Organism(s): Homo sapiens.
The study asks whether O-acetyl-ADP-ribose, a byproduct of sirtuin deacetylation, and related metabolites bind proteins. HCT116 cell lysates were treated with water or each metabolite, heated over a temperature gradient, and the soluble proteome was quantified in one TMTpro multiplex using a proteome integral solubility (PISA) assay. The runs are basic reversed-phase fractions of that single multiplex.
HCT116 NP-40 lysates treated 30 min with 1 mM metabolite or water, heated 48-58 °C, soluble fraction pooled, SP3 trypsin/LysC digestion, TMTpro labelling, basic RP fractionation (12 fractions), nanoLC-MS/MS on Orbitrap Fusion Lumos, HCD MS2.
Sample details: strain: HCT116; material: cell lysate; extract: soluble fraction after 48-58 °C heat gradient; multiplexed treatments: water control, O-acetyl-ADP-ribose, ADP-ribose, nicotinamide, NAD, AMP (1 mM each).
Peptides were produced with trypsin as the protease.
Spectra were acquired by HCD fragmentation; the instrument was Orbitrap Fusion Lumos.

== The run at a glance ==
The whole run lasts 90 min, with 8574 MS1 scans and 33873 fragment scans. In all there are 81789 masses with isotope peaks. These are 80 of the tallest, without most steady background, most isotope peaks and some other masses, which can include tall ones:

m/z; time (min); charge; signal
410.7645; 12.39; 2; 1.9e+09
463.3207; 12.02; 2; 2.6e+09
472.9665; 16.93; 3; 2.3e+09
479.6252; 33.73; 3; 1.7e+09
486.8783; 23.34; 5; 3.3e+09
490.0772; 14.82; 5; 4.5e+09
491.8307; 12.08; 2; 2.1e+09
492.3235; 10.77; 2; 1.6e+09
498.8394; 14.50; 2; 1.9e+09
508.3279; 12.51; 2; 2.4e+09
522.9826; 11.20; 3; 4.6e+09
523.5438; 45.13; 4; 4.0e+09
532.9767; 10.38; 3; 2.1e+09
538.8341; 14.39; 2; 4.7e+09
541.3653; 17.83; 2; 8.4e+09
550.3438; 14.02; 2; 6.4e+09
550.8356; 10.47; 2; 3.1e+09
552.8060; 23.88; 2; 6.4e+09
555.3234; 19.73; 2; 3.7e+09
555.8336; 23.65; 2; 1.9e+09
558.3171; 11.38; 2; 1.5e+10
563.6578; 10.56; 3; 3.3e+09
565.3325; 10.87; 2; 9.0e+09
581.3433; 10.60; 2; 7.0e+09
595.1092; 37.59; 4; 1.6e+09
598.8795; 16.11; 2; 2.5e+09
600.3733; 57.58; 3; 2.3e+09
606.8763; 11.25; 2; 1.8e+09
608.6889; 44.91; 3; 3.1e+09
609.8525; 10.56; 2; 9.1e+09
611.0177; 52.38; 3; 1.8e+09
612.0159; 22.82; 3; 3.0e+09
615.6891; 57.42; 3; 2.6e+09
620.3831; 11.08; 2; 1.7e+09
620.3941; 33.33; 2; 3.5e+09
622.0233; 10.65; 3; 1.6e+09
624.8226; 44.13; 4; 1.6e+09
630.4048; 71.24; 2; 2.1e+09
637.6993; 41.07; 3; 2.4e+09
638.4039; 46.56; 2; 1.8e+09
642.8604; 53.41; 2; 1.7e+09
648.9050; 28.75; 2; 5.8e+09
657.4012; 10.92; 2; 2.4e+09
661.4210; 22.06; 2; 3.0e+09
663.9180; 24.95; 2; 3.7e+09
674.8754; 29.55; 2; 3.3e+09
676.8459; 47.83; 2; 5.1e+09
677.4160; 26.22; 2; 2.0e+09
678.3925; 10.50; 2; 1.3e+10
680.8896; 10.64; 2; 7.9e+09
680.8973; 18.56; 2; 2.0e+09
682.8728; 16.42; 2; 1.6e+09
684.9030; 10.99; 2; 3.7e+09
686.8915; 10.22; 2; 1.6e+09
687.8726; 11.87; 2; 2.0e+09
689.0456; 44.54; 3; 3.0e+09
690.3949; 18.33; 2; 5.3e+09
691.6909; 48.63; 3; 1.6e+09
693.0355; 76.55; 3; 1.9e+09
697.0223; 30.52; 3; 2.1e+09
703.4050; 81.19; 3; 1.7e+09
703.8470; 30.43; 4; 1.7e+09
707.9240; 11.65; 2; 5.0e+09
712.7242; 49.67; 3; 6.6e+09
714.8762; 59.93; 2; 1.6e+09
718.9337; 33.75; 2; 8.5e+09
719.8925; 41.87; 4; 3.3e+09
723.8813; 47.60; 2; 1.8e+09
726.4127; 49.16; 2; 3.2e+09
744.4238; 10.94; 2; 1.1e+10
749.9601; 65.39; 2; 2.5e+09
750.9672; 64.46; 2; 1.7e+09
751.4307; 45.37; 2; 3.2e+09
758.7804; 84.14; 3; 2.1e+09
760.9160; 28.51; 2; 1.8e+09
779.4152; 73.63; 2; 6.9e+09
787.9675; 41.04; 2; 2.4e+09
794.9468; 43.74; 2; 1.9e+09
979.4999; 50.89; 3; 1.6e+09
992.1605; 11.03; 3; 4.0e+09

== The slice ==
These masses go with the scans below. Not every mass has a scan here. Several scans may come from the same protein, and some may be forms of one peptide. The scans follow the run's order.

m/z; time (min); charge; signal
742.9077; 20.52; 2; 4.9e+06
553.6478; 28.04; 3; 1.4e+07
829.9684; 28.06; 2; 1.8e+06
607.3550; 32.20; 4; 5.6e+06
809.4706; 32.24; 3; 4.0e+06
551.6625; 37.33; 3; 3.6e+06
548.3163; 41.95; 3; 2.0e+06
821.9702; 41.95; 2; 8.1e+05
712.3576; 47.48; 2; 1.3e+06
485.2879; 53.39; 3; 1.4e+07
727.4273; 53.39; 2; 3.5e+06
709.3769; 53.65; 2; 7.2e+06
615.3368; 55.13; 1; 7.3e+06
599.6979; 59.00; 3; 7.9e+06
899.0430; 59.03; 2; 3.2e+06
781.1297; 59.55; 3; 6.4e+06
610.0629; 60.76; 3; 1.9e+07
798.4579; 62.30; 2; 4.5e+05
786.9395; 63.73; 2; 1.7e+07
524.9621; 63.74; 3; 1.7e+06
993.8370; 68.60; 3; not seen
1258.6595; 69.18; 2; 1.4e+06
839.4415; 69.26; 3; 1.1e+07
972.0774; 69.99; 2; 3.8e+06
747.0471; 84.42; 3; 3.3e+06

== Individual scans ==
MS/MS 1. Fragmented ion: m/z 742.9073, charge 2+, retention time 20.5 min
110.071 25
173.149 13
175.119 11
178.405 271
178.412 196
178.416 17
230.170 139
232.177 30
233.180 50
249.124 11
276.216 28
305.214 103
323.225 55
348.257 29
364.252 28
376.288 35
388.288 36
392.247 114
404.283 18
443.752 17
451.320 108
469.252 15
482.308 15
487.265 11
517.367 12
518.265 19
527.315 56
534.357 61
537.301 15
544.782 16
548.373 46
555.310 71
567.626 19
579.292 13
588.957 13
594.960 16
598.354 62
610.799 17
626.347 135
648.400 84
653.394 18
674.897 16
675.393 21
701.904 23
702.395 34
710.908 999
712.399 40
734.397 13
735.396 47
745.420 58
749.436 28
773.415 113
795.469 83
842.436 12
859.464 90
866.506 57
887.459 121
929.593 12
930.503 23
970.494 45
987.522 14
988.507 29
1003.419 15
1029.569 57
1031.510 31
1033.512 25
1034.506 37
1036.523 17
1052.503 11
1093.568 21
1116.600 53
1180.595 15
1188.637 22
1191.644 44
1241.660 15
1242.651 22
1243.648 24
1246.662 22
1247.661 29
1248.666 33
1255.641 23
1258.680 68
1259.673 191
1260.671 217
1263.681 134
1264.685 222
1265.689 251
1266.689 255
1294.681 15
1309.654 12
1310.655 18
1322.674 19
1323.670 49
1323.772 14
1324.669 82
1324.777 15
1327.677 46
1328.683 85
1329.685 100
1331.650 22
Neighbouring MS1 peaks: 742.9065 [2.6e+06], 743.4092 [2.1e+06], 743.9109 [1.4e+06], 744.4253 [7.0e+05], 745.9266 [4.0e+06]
Rank 1: [TMTpro]-YSANFM[Oxidation]K[TMTpro]
Match probability: 75%
Next best: [TMTpro]-SYANFM[Oxidation]K[TMTpro], probability 15%
The peaks leave doubt about the order of one residue pair.
Peaks accounted for under the best match: 451.32 [y1], 598.35 [y2], 745.42 [y3], 859.46 [y4], 930.50 [y5], 555.31 [b2], 626.35 [b3], 887.46 [b5], 534.36 [y2-CH4SO], 795.47 [y4-CH4SO], 842.44 [y4-NH3], 866.51 [y5-CH4SO], 537.30 [b2-H2O], 970.49 [b6-CH4SO], 527.32 [a2], 710.91 [precursor-CH4SO²⁺], 734.40 [precursor-NH3²⁺], 305.21 [tag ion]

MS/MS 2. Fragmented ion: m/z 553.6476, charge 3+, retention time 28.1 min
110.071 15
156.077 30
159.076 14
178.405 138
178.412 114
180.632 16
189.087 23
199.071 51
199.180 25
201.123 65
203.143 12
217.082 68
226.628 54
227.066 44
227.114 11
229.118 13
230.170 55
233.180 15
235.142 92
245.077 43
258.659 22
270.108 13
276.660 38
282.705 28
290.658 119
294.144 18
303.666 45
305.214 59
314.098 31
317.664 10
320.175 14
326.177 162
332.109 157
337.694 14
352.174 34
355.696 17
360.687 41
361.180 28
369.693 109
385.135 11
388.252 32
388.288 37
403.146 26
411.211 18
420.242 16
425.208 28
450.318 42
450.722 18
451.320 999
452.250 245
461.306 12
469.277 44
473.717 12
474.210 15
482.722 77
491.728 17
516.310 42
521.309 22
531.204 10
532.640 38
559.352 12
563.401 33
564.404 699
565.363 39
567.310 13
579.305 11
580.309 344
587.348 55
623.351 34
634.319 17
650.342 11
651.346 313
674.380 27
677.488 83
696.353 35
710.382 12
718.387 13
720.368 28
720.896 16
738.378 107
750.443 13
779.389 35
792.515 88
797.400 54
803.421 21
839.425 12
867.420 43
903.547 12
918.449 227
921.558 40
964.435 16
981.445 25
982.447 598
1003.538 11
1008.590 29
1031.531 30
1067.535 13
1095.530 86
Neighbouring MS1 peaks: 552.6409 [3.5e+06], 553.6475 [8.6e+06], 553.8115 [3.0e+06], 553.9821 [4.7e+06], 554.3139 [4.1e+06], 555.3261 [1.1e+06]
Rank 1: [TMTpro]-M[Oxidation]QASEDLLK[TMTpro]
Match probability: 99%
Peaks accounted for: 451.32 [y1], 564.40 [y2], 282.71 [y2²⁺], 677.49 [y3], 792.52 [y4], 921.56 [y5], 1008.59 [y6], 452.25 [b1], 580.31 [b2], 651.35 [b3], 738.38 [b4], 867.42 [b5], 982.45 [b6], 1095.53 [b7], 388.25 [y4-NH3²⁺], 903.55 [y5-H2O], 516.31 [b2-CH4SO], 587.35 [b3-CH4SO], 634.32 [b3-NH3], 674.38 [b4-CH4SO], 720.37 [b4-H2O], 803.42 [b5-CH4SO], 918.45 [b6-CH4SO], 964.44 [b6-H2O], 1031.53 [b7-CH4SO], 623.35 [a3], 710.38 [a4], 839.43 [a5], 1067.54 [a7], 159.08 [internal-AS], 189.09 [internal-SE-CO], 199.07 [internal-SE-H2O], 201.12 [internal-DL-CO], 217.08 [internal-SE], 227.07 [internal-ED-H2O], 229.12 [internal-DL], 245.08 [internal-ED], 314.10 [internal-SED-H2O], 332.11 [internal-SED], 403.15 [internal-ASED], 305.21 [tag ion]

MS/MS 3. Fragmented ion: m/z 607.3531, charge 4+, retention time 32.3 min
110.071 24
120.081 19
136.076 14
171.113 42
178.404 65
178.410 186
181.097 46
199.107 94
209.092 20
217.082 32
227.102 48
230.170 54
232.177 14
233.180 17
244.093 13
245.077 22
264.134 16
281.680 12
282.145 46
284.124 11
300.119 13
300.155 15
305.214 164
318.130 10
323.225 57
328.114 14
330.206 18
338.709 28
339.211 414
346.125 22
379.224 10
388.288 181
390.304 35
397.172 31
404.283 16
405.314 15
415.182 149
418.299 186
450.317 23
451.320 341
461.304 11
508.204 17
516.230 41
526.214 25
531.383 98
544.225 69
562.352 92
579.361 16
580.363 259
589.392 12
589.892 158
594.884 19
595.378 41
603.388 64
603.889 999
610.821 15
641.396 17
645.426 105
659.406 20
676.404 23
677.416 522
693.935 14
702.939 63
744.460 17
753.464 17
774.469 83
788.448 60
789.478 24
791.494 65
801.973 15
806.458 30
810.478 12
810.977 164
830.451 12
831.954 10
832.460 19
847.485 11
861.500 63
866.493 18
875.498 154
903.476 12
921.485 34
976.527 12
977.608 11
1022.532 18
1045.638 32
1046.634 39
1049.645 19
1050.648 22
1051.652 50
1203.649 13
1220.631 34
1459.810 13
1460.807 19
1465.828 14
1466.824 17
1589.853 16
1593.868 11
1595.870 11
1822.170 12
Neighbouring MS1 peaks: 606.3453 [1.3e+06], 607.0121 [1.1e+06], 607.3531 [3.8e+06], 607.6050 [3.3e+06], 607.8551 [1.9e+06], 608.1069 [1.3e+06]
Rank 1: [TMTpro]-ILNEK[TMTpro]PTTDEPEK[TMTpro]
Match probability: 99%
Peaks accounted for: 451.32 [y1], 580.36 [y2], 677.42 [y3], 339.21 [y3²⁺], 806.46 [y4], 921.49 [y5], 1022.53 [y6], 1220.63 [y8], 610.82 [y8²⁺], 418.30 [b1], 531.38 [b2], 645.43 [b3], 774.47 [b4], 603.89 [b5²⁺], 702.94 [b7²⁺], 753.46 [b8²⁺], 810.98 [b9²⁺], 875.50 [b10²⁺], 562.35 [y2-H2O], 281.68 [y2-H2O²⁺], 659.41 [y3-H2O], 330.21 [y3-H2O²⁺], 788.45 [y4-H2O], 903.48 [y5-H2O], 594.88 [b5-H2O²⁺], 595.38 [b5-NH3²⁺], 693.94 [b7-H2O²⁺], 744.46 [b8-H2O²⁺], 801.97 [b9-H2O²⁺], 866.49 [b10-H2O²⁺], 390.30 [a1], 171.11 [internal-PT-CO], 181.10 [internal-PT-H2O], 199.11 [internal-PT], 209.09 [internal-EP-H2O], 217.08 [internal-TD], 227.10 [internal-EP], 244.09 [internal-NE], 245.08 [internal-DE], 282.15 [internal-PTT-H2O], 300.12 [internal-TTD-H2O], 300.16 [internal-PTT], 318.13 [internal-TTD], 328.11 [internal-TDE-H2O], 346.13 [internal-TDE], 415.18 [internal-PTTD], 544.23 [internal-PTTDE], 789.48 [internal-LNEK[TMTpro]], 305.21 [tag ion]

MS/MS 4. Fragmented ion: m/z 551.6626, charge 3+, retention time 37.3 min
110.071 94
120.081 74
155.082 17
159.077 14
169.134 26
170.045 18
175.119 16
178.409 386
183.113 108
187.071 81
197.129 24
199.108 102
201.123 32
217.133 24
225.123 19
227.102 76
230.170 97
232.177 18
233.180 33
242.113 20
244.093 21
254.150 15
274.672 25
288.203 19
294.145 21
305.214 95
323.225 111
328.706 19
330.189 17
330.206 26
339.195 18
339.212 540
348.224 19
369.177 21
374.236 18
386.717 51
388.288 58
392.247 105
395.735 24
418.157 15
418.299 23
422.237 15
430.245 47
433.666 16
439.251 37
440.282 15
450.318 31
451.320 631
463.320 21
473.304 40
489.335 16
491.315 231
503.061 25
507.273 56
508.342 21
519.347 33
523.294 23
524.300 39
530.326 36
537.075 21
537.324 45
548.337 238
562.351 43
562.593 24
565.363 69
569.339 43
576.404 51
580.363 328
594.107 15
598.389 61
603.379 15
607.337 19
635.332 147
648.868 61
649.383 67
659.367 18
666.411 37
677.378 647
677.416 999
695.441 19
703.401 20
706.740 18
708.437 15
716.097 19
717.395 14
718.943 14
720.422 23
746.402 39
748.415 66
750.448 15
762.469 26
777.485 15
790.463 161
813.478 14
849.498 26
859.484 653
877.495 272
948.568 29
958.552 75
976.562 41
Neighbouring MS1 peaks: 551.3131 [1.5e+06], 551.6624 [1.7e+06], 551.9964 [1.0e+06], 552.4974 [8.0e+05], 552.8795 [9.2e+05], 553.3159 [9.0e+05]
Rank 1: [TMTpro]-SVGELSVPEK[TMTpro]
Match probability: 99%
Peaks accounted for: 451.32 [y1], 580.36 [y2], 677.42 [y3], 339.21 [y3²⁺], 392.25 [b1], 491.32 [b2], 548.34 [b3], 677.38 [b4], 790.46 [b5], 877.50 [b6], 976.56 [b7], 562.35 [y2-H2O], 330.21 [y3-H2O²⁺], 473.30 [b2-H2O], 530.33 [b3-H2O], 659.37 [b4-H2O], 859.48 [b6-H2O], 958.55 [b7-H2O], 463.32 [a2], 649.38 [a4], 762.47 [a5], 849.50 [a6], 948.57 [a7], 159.08 [internal-GE-CO], 169.13 [internal-VP-CO], 183.11 [internal-LS-H2O], 187.07 [internal-GE], 197.13 [internal-VP], 199.11 [internal-PE-CO], 201.12 [internal-LS], 227.10 [internal-PE], 305.21 [tag ion]

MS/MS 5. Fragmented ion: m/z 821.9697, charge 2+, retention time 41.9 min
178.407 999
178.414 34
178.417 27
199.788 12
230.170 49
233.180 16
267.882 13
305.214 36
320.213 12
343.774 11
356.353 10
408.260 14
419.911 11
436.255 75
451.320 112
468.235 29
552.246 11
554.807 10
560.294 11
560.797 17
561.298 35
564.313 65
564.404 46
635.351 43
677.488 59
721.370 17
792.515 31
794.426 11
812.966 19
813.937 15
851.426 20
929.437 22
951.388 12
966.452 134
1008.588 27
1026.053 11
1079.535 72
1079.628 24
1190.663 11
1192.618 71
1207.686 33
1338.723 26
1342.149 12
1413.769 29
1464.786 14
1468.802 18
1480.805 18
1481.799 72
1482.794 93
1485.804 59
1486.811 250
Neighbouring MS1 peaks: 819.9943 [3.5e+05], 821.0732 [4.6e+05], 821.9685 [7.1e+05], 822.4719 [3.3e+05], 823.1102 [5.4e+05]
Against scan 2, this peptide measures about 16.00 Da lighter. Shared peaks include that scan's y1, y2, y3, y4 and y6. Shifted by that mass: scan 2's b1 to 436.26, b2 to 564.31, b3 to 635.35, b5 to 851.43, b6 to 966.45.
Rank 1: [TMTpro]-MQASEDLLK[TMTpro]
Match probability: 99%
Peaks accounted for: 451.32 [y1], 564.40 [y2], 677.49 [y3], 792.52 [y4], 1008.59 [y6], 1079.63 [y7], 1207.69 [y8], 436.26 [b1], 564.31 [b2], 635.35 [b3], 851.43 [b5], 966.45 [b6], 1079.54 [b7], 1192.62 [b8], 1190.66 [y8-NH3], 408.26 [a1], 812.97 [precursor-H2O²⁺], 305.21 [tag ion]

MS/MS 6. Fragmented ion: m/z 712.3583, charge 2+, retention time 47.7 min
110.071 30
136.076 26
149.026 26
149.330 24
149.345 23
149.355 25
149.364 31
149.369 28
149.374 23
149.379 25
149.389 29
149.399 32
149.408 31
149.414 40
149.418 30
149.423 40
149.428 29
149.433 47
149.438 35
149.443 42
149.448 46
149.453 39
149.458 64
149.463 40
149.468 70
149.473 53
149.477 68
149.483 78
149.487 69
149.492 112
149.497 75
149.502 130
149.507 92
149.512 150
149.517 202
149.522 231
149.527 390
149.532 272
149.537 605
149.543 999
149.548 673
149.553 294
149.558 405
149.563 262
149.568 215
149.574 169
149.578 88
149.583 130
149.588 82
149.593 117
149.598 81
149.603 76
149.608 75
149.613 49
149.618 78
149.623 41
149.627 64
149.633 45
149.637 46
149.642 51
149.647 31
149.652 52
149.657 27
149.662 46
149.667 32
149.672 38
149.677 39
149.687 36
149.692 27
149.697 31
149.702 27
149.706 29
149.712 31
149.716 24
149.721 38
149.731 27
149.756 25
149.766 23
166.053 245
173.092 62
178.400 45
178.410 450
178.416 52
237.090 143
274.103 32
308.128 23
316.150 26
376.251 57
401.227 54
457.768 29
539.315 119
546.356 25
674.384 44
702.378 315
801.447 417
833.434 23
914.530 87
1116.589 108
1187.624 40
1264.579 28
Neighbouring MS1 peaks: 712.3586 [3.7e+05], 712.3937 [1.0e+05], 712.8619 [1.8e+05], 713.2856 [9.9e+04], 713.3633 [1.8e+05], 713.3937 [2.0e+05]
Rank 1: [TMTpro]-AYYVLSDAAM[Oxidation]
Match probability: 99%
Peaks accounted for: 166.05 [y1], 237.09 [y2], 308.13 [y3], 376.25 [b1], 539.32 [b2], 702.38 [b3], 801.45 [b4], 914.53 [b5], 1116.59 [b7], 1187.62 [b8], 173.09 [y2-CH4SO], 674.38 [a3], 136.08 [imm(Y)]

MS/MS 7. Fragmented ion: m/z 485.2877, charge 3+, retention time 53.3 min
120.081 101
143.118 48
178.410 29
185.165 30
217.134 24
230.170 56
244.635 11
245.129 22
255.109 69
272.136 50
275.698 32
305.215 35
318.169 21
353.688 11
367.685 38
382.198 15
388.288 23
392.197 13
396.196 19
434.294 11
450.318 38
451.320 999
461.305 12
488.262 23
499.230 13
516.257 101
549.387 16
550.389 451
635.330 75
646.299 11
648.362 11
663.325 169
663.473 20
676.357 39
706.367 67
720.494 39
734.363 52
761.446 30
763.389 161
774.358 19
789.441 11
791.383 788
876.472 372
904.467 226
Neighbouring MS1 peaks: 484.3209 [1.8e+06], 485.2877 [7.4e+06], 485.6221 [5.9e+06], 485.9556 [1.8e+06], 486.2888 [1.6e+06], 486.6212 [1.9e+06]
Rank 1: DRPFFAGLVK[TMTpro]
Match probability: 99%
Peaks accounted for: 451.32 [y1], 550.39 [y2], 275.70 [y2²⁺], 663.47 [y3], 720.49 [y4], 272.14 [b2], 516.26 [b4], 663.33 [b5], 734.36 [b6], 367.69 [b6²⁺], 791.38 [b7], 396.20 [b7²⁺], 904.47 [b8], 434.29 [y1-NH3], 255.11 [b2-NH3], 499.23 [b4-NH3], 646.30 [b5-NH3], 774.36 [b7-NH3], 488.26 [a4], 635.33 [a5], 706.37 [a6], 763.39 [a7], 876.47 [a8], 217.13 [internal-PF-CO], 245.13 [internal-PF], 392.20 [internal-PFF], 120.08 [imm(F)], 305.22 [tag ion]

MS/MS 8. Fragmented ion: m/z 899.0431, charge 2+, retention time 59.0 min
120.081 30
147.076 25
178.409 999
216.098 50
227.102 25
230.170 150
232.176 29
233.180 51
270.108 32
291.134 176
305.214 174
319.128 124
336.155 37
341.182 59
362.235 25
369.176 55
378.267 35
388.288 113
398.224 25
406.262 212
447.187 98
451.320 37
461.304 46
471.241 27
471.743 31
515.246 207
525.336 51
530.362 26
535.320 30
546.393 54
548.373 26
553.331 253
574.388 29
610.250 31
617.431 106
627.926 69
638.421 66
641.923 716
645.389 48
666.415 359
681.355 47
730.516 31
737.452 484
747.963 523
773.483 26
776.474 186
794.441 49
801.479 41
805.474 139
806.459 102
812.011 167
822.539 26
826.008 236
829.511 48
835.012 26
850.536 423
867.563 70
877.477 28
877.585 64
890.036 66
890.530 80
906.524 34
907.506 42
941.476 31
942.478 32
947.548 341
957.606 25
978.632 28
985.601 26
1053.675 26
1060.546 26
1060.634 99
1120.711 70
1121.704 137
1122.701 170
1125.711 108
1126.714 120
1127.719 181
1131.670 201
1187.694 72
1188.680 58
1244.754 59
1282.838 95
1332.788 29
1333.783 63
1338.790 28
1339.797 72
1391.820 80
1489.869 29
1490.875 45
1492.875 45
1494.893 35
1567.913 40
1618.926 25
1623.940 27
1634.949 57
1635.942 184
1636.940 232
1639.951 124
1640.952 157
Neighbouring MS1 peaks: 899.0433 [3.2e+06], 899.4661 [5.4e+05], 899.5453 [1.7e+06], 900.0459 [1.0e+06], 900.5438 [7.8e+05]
Rank 1: [TMTpro]-TFIAIK[TMTpro]PDGVQ
Match probability: 99%
Peaks accounted for: 147.08 [y1], 515.25 [y5], 947.55 [y6], 1060.63 [y7], 1131.67 [y8], 1244.75 [y9], 1391.82 [y10], 406.26 [b1], 553.33 [b2], 666.42 [b3], 737.45 [b4], 850.54 [b5], 1282.84 [b6], 641.92 [b6²⁺], 747.96 [b8²⁺], 776.47 [b9²⁺], 826.01 [b10²⁺], 535.32 [b2-H2O], 378.27 [a1], 525.34 [a2], 638.42 [a3], 822.54 [a5], 890.04 [precursor-H2O²⁺], 890.53 [precursor-NH3²⁺], 270.11 [internal-PDG], 369.18 [internal-PDGV], 530.36 [internal-K[TMTpro]P], 546.39 [internal-IK[TMTpro]], 617.43 [internal-AIK[TMTpro]], 645.39 [internal-K[TMTpro]PD], 730.52 [internal-IAIK[TMTpro]], 120.08 [imm(F)], 305.21 [tag ion]

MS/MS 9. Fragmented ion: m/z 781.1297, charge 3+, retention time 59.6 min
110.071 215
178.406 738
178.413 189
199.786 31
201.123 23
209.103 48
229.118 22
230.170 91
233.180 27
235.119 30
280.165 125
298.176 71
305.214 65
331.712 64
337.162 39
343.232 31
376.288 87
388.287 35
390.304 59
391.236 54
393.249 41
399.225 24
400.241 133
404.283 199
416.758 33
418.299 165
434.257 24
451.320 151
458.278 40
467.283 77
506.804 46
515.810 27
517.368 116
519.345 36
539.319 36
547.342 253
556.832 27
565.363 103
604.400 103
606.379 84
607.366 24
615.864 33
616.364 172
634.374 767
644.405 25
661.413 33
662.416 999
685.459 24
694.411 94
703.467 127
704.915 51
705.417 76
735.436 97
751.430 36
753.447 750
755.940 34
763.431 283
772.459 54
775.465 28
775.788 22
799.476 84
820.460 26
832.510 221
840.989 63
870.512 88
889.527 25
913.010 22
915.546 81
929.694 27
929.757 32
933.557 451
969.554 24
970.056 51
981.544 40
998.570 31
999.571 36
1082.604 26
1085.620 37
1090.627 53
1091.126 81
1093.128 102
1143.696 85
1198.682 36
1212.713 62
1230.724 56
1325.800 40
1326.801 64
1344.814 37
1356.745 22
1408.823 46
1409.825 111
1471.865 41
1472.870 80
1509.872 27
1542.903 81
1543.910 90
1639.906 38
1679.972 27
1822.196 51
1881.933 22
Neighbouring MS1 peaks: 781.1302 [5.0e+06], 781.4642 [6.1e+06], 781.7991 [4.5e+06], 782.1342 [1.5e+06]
Rank 1: [TMTpro]-VLSVETPLSIQAHPNK[TMTpro]
Match probability: 99%
Peaks accounted for: 451.32 [y1], 565.36 [y2], 662.42 [y3], 331.71 [y3²⁺], 799.48 [y4], 400.24 [y4²⁺], 870.51 [y5], 998.57 [y6], 1198.68 [y8], 1408.82 [y10], 704.92 [y10²⁺], 1509.87 [y11], 913.01 [y14²⁺], 969.55 [y15²⁺], 404.28 [b1], 517.37 [b2], 604.40 [b3], 703.47 [b4], 832.51 [b5], 933.56 [b6], 1143.70 [b8], 1230.72 [b9], 1471.87 [b11], 1542.90 [b12], 1679.97 [b13], 644.41 [y3-H2O], 981.54 [y6-NH3], 685.46 [b4-H2O], 915.55 [b6-H2O], 1212.71 [b9-H2O], 1325.80 [b10-H2O], 376.29 [a1], 280.17 [internal-PLS-H2O], 298.18 [internal-PLS], 337.16 [internal-QAH], 399.23 [internal-TPLS], 539.32 [internal-PLSIQ], 110.07 [imm(H)], 305.21 [tag ion], 705.42 [y10²⁺ 13C], 970.06 [y15²⁺ 13C], 999.57 [y6 13C], 1326.80 [b10-H2O 13C], 1543.91 [b12 13C]

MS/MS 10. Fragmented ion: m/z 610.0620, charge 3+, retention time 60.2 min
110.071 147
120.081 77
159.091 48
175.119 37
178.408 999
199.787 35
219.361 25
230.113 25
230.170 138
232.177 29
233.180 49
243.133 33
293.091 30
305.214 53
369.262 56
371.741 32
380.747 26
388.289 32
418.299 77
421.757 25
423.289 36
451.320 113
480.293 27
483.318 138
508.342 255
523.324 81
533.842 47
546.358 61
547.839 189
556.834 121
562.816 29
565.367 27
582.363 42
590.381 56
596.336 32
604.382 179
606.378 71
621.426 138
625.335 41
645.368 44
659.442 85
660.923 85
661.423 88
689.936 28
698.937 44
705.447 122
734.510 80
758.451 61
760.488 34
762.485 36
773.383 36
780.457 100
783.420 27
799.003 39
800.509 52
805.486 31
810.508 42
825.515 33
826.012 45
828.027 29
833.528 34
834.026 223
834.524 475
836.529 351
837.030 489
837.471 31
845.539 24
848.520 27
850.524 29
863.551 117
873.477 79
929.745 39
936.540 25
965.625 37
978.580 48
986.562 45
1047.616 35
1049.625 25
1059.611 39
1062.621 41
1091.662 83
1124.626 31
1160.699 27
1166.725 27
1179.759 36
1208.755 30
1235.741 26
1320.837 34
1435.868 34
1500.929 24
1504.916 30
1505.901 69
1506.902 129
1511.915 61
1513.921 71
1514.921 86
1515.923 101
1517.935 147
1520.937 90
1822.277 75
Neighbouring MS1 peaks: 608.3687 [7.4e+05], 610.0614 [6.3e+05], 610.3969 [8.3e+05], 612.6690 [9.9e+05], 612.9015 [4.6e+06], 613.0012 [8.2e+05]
Rank 1: [TMTpro]-K[TMTpro]LDELLGK[TMTpro]
Match probability: 99%
Peaks accounted for: 451.32 [y1], 508.34 [y2], 621.43 [y3], 734.51 [y4], 863.55 [y5], 978.58 [y6], 1091.66 [y7], 369.26 [b1²⁺], 965.63 [b3], 483.32 [b3²⁺], 547.84 [b4²⁺], 604.38 [b5²⁺], 1320.84 [b6], 660.92 [b6²⁺], 845.54 [y5-H2O], 305.21 [tag ion], 661.42 [b6²⁺ 13C]

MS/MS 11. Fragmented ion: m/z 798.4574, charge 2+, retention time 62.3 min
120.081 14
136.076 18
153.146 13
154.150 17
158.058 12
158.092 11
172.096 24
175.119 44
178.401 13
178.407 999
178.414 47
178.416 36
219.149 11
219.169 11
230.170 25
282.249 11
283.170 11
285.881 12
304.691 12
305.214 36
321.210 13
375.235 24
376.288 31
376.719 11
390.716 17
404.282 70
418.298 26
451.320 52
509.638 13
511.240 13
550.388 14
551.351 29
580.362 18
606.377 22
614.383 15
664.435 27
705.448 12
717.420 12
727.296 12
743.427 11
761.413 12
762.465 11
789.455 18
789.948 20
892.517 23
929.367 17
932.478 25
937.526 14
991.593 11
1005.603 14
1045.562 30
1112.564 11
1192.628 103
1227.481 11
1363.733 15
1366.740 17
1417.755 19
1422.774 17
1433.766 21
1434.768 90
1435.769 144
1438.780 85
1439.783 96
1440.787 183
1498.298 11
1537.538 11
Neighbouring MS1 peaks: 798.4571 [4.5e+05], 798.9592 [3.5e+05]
Rank 1: [TMTpro]-VFLGNGISELSR
Match probability: 99%
Peaks accounted for: 175.12 [y1], 375.24 [y3], 761.41 [y7], 932.48 [y9], 1045.56 [y10], 1192.63 [y11], 404.28 [b1], 551.35 [b2], 664.44 [b3], 892.52 [b6], 1005.60 [b7], 158.09 [y1-NH3], 376.29 [a1], 789.46 [precursor-H2O²⁺], 789.95 [precursor-NH3²⁺], 120.08 [imm(F)], 305.21 [tag ion]

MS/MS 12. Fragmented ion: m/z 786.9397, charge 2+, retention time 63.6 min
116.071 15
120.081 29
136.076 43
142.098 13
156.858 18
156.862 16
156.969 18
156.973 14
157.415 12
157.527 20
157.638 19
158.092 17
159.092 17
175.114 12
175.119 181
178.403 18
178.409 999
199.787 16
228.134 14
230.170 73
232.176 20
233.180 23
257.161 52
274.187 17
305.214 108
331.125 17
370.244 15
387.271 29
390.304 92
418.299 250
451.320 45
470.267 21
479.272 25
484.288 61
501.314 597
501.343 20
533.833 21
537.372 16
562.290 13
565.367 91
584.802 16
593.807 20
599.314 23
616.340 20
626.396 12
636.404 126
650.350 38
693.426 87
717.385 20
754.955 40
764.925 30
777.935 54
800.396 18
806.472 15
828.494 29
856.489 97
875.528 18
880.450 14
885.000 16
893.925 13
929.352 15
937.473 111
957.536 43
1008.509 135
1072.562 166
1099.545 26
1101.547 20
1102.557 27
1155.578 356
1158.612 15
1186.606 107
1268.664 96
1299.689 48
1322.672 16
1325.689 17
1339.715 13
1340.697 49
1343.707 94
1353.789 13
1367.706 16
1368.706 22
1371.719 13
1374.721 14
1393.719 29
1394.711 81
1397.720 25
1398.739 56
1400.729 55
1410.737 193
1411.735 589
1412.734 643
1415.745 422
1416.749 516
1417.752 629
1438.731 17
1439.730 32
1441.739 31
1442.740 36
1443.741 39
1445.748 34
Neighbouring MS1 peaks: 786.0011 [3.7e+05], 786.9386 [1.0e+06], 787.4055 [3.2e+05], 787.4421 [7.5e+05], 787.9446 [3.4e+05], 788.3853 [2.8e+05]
Rank 1: [TMTpro]-LFAGYTDNLVR
Match probability: 99%
Peaks accounted for: 175.12 [y1], 274.19 [y2], 387.27 [y3], 501.31 [y4], 616.34 [y5], 717.39 [y6], 880.45 [y7], 937.47 [y8], 1008.51 [y9], 1155.58 [y10], 418.30 [b1], 565.37 [b2], 636.40 [b3], 693.43 [b4], 856.49 [b5], 957.54 [b6], 1072.56 [b7], 1186.61 [b8], 1299.69 [b9], 158.09 [y1-NH3], 257.16 [y2-NH3], 370.24 [y3-NH3], 484.29 [y4-NH3], 599.31 [y5-NH3], 390.30 [a1], 537.37 [a2], 828.49 [a5], 1158.61 [a8], 777.94 [precursor-H2O²⁺], 331.13 [internal-TDN], 120.08 [imm(F)], 136.08 [imm(Y)], 305.21 [tag ion]

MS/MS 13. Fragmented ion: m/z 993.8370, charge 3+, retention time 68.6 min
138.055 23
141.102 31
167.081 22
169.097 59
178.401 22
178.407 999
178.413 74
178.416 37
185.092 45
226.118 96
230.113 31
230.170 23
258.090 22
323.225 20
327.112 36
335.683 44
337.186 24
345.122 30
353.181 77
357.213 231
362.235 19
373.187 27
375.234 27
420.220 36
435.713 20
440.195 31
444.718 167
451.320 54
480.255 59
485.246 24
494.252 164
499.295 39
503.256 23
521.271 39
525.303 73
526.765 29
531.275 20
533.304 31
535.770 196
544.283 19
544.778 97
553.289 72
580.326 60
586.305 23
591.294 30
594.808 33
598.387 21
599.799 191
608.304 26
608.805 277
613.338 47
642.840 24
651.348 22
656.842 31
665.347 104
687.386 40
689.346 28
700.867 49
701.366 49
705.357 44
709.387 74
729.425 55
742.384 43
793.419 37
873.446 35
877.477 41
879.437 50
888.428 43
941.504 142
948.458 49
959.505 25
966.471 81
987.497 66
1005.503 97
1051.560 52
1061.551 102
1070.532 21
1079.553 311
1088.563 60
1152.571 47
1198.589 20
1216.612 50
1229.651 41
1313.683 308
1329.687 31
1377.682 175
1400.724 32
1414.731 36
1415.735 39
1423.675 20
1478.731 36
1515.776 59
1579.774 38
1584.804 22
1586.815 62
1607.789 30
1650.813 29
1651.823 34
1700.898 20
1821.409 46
Rank 1: [TMTpro]-GHNGW[Dioxidation]VTQIATTPQFPDM[Oxidation]ILSASR
Match probability: 90%
Peaks accounted for: 420.22 [y4], 533.30 [y5], 793.42 [y7], 1005.50 [y9], 503.26 [y9²⁺], 1152.57 [y10], 1377.68 [y12], 689.35 [y12²⁺], 1478.73 [y13], 1579.77 [y14], 1650.81 [y15], 362.24 [b1], 499.30 [b2], 613.34 [b3], 335.68 [b4²⁺], 888.43 [b5], 444.72 [b5²⁺], 987.50 [b6], 494.25 [b6²⁺], 544.78 [b7²⁺], 1216.61 [b8], 608.81 [b8²⁺], 1329.69 [b9], 665.35 [b9²⁺], 1400.72 [b10], 700.87 [b10²⁺], 729.43 [y7-CH4SO], 941.50 [y9-CH4SO], 1313.68 [y12-CH4SO], 1414.73 [y13-CH4SO], 1515.78 [y14-CH4SO], 1586.82 [y15-CH4SO], 873.45 [y16-H2O²⁺], 435.71 [b5-H2O²⁺], 485.25 [b6-H2O²⁺], 1070.53 [b7-H2O], 535.77 [b7-H2O²⁺], 1198.59 [b8-H2O], 599.80 [b8-H2O²⁺], 742.38 [b11-H2O²⁺], 1584.80 [b12-H2O], 959.51 [a6], 373.19 [internal-PQF], 701.37 [b10²⁺ 13C], 1415.74 [y13-CH4SO 13C], 1651.82 [y15 13C]

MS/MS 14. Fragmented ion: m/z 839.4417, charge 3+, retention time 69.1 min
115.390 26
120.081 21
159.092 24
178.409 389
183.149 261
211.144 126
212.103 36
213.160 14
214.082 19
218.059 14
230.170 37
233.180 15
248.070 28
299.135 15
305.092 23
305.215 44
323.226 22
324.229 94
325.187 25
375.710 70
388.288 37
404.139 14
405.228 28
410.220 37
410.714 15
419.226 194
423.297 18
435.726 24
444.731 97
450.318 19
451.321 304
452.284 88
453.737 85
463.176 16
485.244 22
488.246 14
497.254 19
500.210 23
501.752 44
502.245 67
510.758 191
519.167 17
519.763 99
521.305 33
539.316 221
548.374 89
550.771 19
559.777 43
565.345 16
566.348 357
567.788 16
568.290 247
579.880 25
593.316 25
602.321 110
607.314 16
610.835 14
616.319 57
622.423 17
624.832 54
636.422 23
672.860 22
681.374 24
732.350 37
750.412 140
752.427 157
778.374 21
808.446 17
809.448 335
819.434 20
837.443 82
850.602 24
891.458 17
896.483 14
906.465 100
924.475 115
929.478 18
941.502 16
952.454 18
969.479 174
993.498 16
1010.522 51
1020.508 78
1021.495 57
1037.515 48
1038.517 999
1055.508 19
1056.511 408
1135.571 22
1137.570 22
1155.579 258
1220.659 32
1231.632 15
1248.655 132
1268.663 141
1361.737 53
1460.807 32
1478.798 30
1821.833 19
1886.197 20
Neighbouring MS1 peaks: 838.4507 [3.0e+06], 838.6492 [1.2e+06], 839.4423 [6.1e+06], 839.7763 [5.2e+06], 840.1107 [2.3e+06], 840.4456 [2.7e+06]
Rank 1: [TMTpro]-FSPNSSNPIIVSC[Carbamidomethyl]GWDK[TMTpro]
Match probability: 99%
Peaks accounted for: 451.32 [y1], 566.35 [y2], 752.43 [y3], 809.45 [y4], 405.23 [y4²⁺], 969.48 [y5], 485.24 [y5²⁺], 1056.51 [y6], 1155.58 [y7], 1268.66 [y8], 1478.80 [y10], 452.28 [b1], 539.32 [b2], 750.41 [b4], 837.44 [b5], 924.48 [b6], 1038.52 [b7], 1135.57 [b8], 1248.66 [b9], 1361.74 [b10], 1460.81 [b11], 952.45 [y5-NH3], 1137.57 [y7-H2O], 521.31 [b2-H2O], 819.43 [b5-H2O], 906.47 [b6-H2O], 1020.51 [b7-H2O], 1021.50 [b7-NH3], 1231.63 [b9-NH3], 896.48 [a6], 1010.52 [a7], 1220.66 [a9], 183.15 [internal-PI-CO], 211.14 [internal-PI], 212.10 [internal-PN], 213.16 [internal-IV], 218.06 [internal-C[Carbamidomethyl]G], 248.07 [internal-SC[Carbamidomethyl]], 299.14 [internal-SPN], 305.09 [internal-SC[Carbamidomethyl]G], 324.23 [internal-PII], 325.19 [internal-NPI], 404.14 [internal-C[Carbamidomethyl]GW], 423.30 [internal-PIIV], 500.21 [internal-PNSSN], 519.17 [internal-C[Carbamidomethyl]GWD], 120.08 [imm(F)], 159.09 [imm(W)], 305.22 [tag ion]

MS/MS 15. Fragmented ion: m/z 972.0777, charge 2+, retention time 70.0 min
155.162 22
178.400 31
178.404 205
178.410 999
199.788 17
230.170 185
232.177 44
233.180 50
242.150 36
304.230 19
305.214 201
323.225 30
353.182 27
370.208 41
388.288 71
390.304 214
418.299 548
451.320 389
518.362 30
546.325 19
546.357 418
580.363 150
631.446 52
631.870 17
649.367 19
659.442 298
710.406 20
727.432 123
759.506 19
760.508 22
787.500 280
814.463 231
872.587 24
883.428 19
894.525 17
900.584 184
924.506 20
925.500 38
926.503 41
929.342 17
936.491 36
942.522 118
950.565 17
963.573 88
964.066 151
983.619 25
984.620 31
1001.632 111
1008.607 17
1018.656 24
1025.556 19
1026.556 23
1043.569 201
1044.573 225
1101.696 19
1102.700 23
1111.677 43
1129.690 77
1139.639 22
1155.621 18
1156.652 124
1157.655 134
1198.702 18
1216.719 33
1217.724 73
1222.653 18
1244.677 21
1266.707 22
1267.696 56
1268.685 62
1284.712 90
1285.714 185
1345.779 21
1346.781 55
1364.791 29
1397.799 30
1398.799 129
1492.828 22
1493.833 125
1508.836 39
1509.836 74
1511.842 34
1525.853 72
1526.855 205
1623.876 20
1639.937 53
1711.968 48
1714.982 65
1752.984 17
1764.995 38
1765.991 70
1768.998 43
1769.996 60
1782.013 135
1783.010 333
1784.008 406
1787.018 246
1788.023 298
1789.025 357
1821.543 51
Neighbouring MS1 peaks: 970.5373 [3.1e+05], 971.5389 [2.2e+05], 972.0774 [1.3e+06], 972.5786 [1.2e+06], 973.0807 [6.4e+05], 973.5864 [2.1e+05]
Rank 1: [TMTpro]-IQIQLTQSFEK[TMTpro]
Match probability: 99%
Peaks accounted for: 451.32 [y1], 580.36 [y2], 727.43 [y3], 814.46 [y4], 942.52 [y5], 1043.57 [y6], 1156.65 [y7], 1284.71 [y8], 1397.80 [y9], 1525.85 [y10], 418.30 [b1], 546.36 [b2], 659.44 [b3], 787.50 [b4], 900.58 [b5], 1001.63 [b6], 1129.69 [b7], 1216.72 [b8], 1492.83 [b10], 710.41 [y3-NH3], 924.51 [y5-H2O], 925.50 [y5-NH3], 1025.56 [y6-H2O], 1266.71 [y8-H2O], 1267.70 [y8-NH3], 1508.84 [y10-NH3], 983.62 [b6-H2O], 1111.68 [b7-H2O], 1198.70 [b8-H2O], 1345.78 [b9-H2O], 390.30 [a1], 518.36 [a2], 631.45 [a3], 759.51 [a4], 872.59 [a5], 1101.70 [a7], 963.57 [precursor-NH3²⁺], 242.15 [internal-QI], 370.21 [internal-QIQ], 305.21 [tag ion], 926.50 [y5-NH3 13C], 964.07 [precursor-NH3²⁺ 13C], 1026.56 [y6-H2O 13C], 1044.57 [y6 13C], 1102.70 [a7 13C], 1157.66 [y7 13C]

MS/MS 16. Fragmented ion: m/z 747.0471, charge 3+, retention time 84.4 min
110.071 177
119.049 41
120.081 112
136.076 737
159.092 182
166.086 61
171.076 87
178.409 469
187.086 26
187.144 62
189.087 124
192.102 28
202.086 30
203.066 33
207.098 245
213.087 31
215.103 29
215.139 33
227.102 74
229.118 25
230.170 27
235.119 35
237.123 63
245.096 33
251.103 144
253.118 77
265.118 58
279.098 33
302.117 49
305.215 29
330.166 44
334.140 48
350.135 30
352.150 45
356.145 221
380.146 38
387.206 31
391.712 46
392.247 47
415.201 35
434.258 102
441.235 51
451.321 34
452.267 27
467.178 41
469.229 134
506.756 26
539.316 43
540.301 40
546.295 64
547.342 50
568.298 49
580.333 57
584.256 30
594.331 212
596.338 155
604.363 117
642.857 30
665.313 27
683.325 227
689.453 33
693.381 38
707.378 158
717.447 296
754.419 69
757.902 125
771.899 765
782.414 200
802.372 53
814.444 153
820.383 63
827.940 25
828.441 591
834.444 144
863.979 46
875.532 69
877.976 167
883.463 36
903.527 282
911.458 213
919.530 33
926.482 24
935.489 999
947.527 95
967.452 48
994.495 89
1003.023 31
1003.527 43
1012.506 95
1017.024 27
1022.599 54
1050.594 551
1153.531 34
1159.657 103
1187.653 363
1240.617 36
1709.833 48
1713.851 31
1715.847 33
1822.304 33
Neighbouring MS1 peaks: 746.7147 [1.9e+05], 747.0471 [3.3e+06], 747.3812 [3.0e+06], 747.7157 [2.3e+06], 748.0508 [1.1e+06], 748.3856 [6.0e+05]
Rank 1: [TMTpro]-EIGLWFHPEELVDYTS
Match probability: 99%
Peaks accounted for: 207.10 [y2], 584.26 [y5], 434.26 [b1], 547.34 [b2], 604.36 [b3], 717.45 [b4], 903.53 [b5], 1050.59 [b6], 1187.65 [b7], 594.33 [b7²⁺], 642.86 [b8²⁺], 707.38 [b9²⁺], 771.90 [b10²⁺], 828.44 [b11²⁺], 877.98 [b12²⁺], 935.49 [b13²⁺], 1017.02 [b14²⁺], 189.09 [y2-H2O], 352.15 [y3-H2O], 467.18 [y4-H2O], 926.48 [b13-H2O²⁺], 689.45 [a4], 875.53 [a5], 1022.60 [a6], 1159.66 [a7], 215.10 [internal-VD], 227.10 [internal-PE], 235.12 [internal-HP], 237.12 [internal-YT-CO], 251.10 [internal-DY-CO], 265.12 [internal-YT], 279.10 [internal-DY], 356.15 [internal-PEE], 380.15 [internal-DYT], 469.23 [internal-PEEL], 568.30 [internal-PEELV], 683.33 [internal-PEELVD], 110.07 [imm(H)], 120.08 [imm(F)], 136.08 [imm(Y)], 159.09 [imm(W)], 305.22 [tag ion]

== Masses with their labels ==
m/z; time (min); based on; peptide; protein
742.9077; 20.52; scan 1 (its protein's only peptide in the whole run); [TMTpro]-YSANFM[Oxidation]K[TMTpro] (uncertain); ZNF548, if the peptide is right (rests on one peptide)
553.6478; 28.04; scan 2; [TMTpro]-M[Oxidation]QASEDLLK[TMTpro]; NME1 (or a close relative)
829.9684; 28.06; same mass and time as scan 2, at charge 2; [TMTpro]-M[Oxidation]QASEDLLK[TMTpro]; NME1 (or a close relative)
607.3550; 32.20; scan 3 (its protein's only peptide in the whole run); [TMTpro]-ILNEK[TMTpro]PTTDEPEK[TMTpro]; SLK (rests on one peptide)
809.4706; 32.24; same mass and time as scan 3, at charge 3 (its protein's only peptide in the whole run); [TMTpro]-ILNEK[TMTpro]PTTDEPEK[TMTpro]; SLK (rests on one peptide)
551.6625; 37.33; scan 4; [TMTpro]-SVGELSVPEK[TMTpro]; EDRF1
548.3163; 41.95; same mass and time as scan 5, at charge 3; [TMTpro]-MQASEDLLK[TMTpro]; NME1 (or a close relative)
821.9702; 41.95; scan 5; [TMTpro]-MQASEDLLK[TMTpro]; NME1 (or a close relative)
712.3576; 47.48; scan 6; [TMTpro]-AYYVLSDAAM[Oxidation]; EDRF1
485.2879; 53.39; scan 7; DRPFFAGLVK[TMTpro]; NME1 (or a close relative)
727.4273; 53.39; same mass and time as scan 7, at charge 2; DRPFFAGLVK[TMTpro]; NME1 (or a close relative)
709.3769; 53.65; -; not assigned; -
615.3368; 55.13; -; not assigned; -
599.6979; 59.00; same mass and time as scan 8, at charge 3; [TMTpro]-TFIAIK[TMTpro]PDGVQ; NME1 (or a close relative)
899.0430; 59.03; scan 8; [TMTpro]-TFIAIK[TMTpro]PDGVQ; NME1 (or a close relative)
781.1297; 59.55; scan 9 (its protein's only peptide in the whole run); [TMTpro]-VLSVETPLSIQAHPNK[TMTpro]; MPI (rests on one peptide)
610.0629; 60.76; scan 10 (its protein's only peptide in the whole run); [TMTpro]-K[TMTpro]LDELLGK[TMTpro]; SMIM12 (rests on one peptide)
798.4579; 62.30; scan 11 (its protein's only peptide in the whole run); [TMTpro]-VFLGNGISELSR; NSUN6 (rests on one peptide)
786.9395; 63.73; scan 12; [TMTpro]-LFAGYTDNLVR; RACK1
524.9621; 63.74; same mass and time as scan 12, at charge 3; [TMTpro]-LFAGYTDNLVR; RACK1
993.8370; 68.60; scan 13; [TMTpro]-GHNGW[Dioxidation]VTQIATTPQFPDM[Oxidation]ILSASR; RACK1
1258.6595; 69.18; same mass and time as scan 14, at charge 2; [TMTpro]-FSPNSSNPIIVSC[Carbamidomethyl]GWDK[TMTpro]; RACK1
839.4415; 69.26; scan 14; [TMTpro]-FSPNSSNPIIVSC[Carbamidomethyl]GWDK[TMTpro]; RACK1
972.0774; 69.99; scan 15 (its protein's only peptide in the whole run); [TMTpro]-IQIQLTQSFEK[TMTpro]; R3HDM1 (rests on one peptide)
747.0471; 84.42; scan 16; [TMTpro]-EIGLWFHPEELVDYTS; NME1

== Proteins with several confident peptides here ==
- Scans 2, 5, 7, 8 and 16: 4 peptides of Nucleoside diphosphate kinase A (NME1, P15531). These scans cover residues 7-17, 41-49, 57-66 and 129-144 of its 152 residues. 3 of the peptides could also come from a close relative.
- Scans 4 and 6: 2 peptides of Erythroid differentiation-related factor 1 (EDRF1, Q3B7T1). These scans cover residues 569-578 and 695-704 of its 1238 residues.
- Scans 12, 13 and 14: 3 peptides of Small ribosomal subunit protein RACK1 (RACK1, P63244). These scans cover residues 13-36, 156-172 and 298-308 of its 317 residues.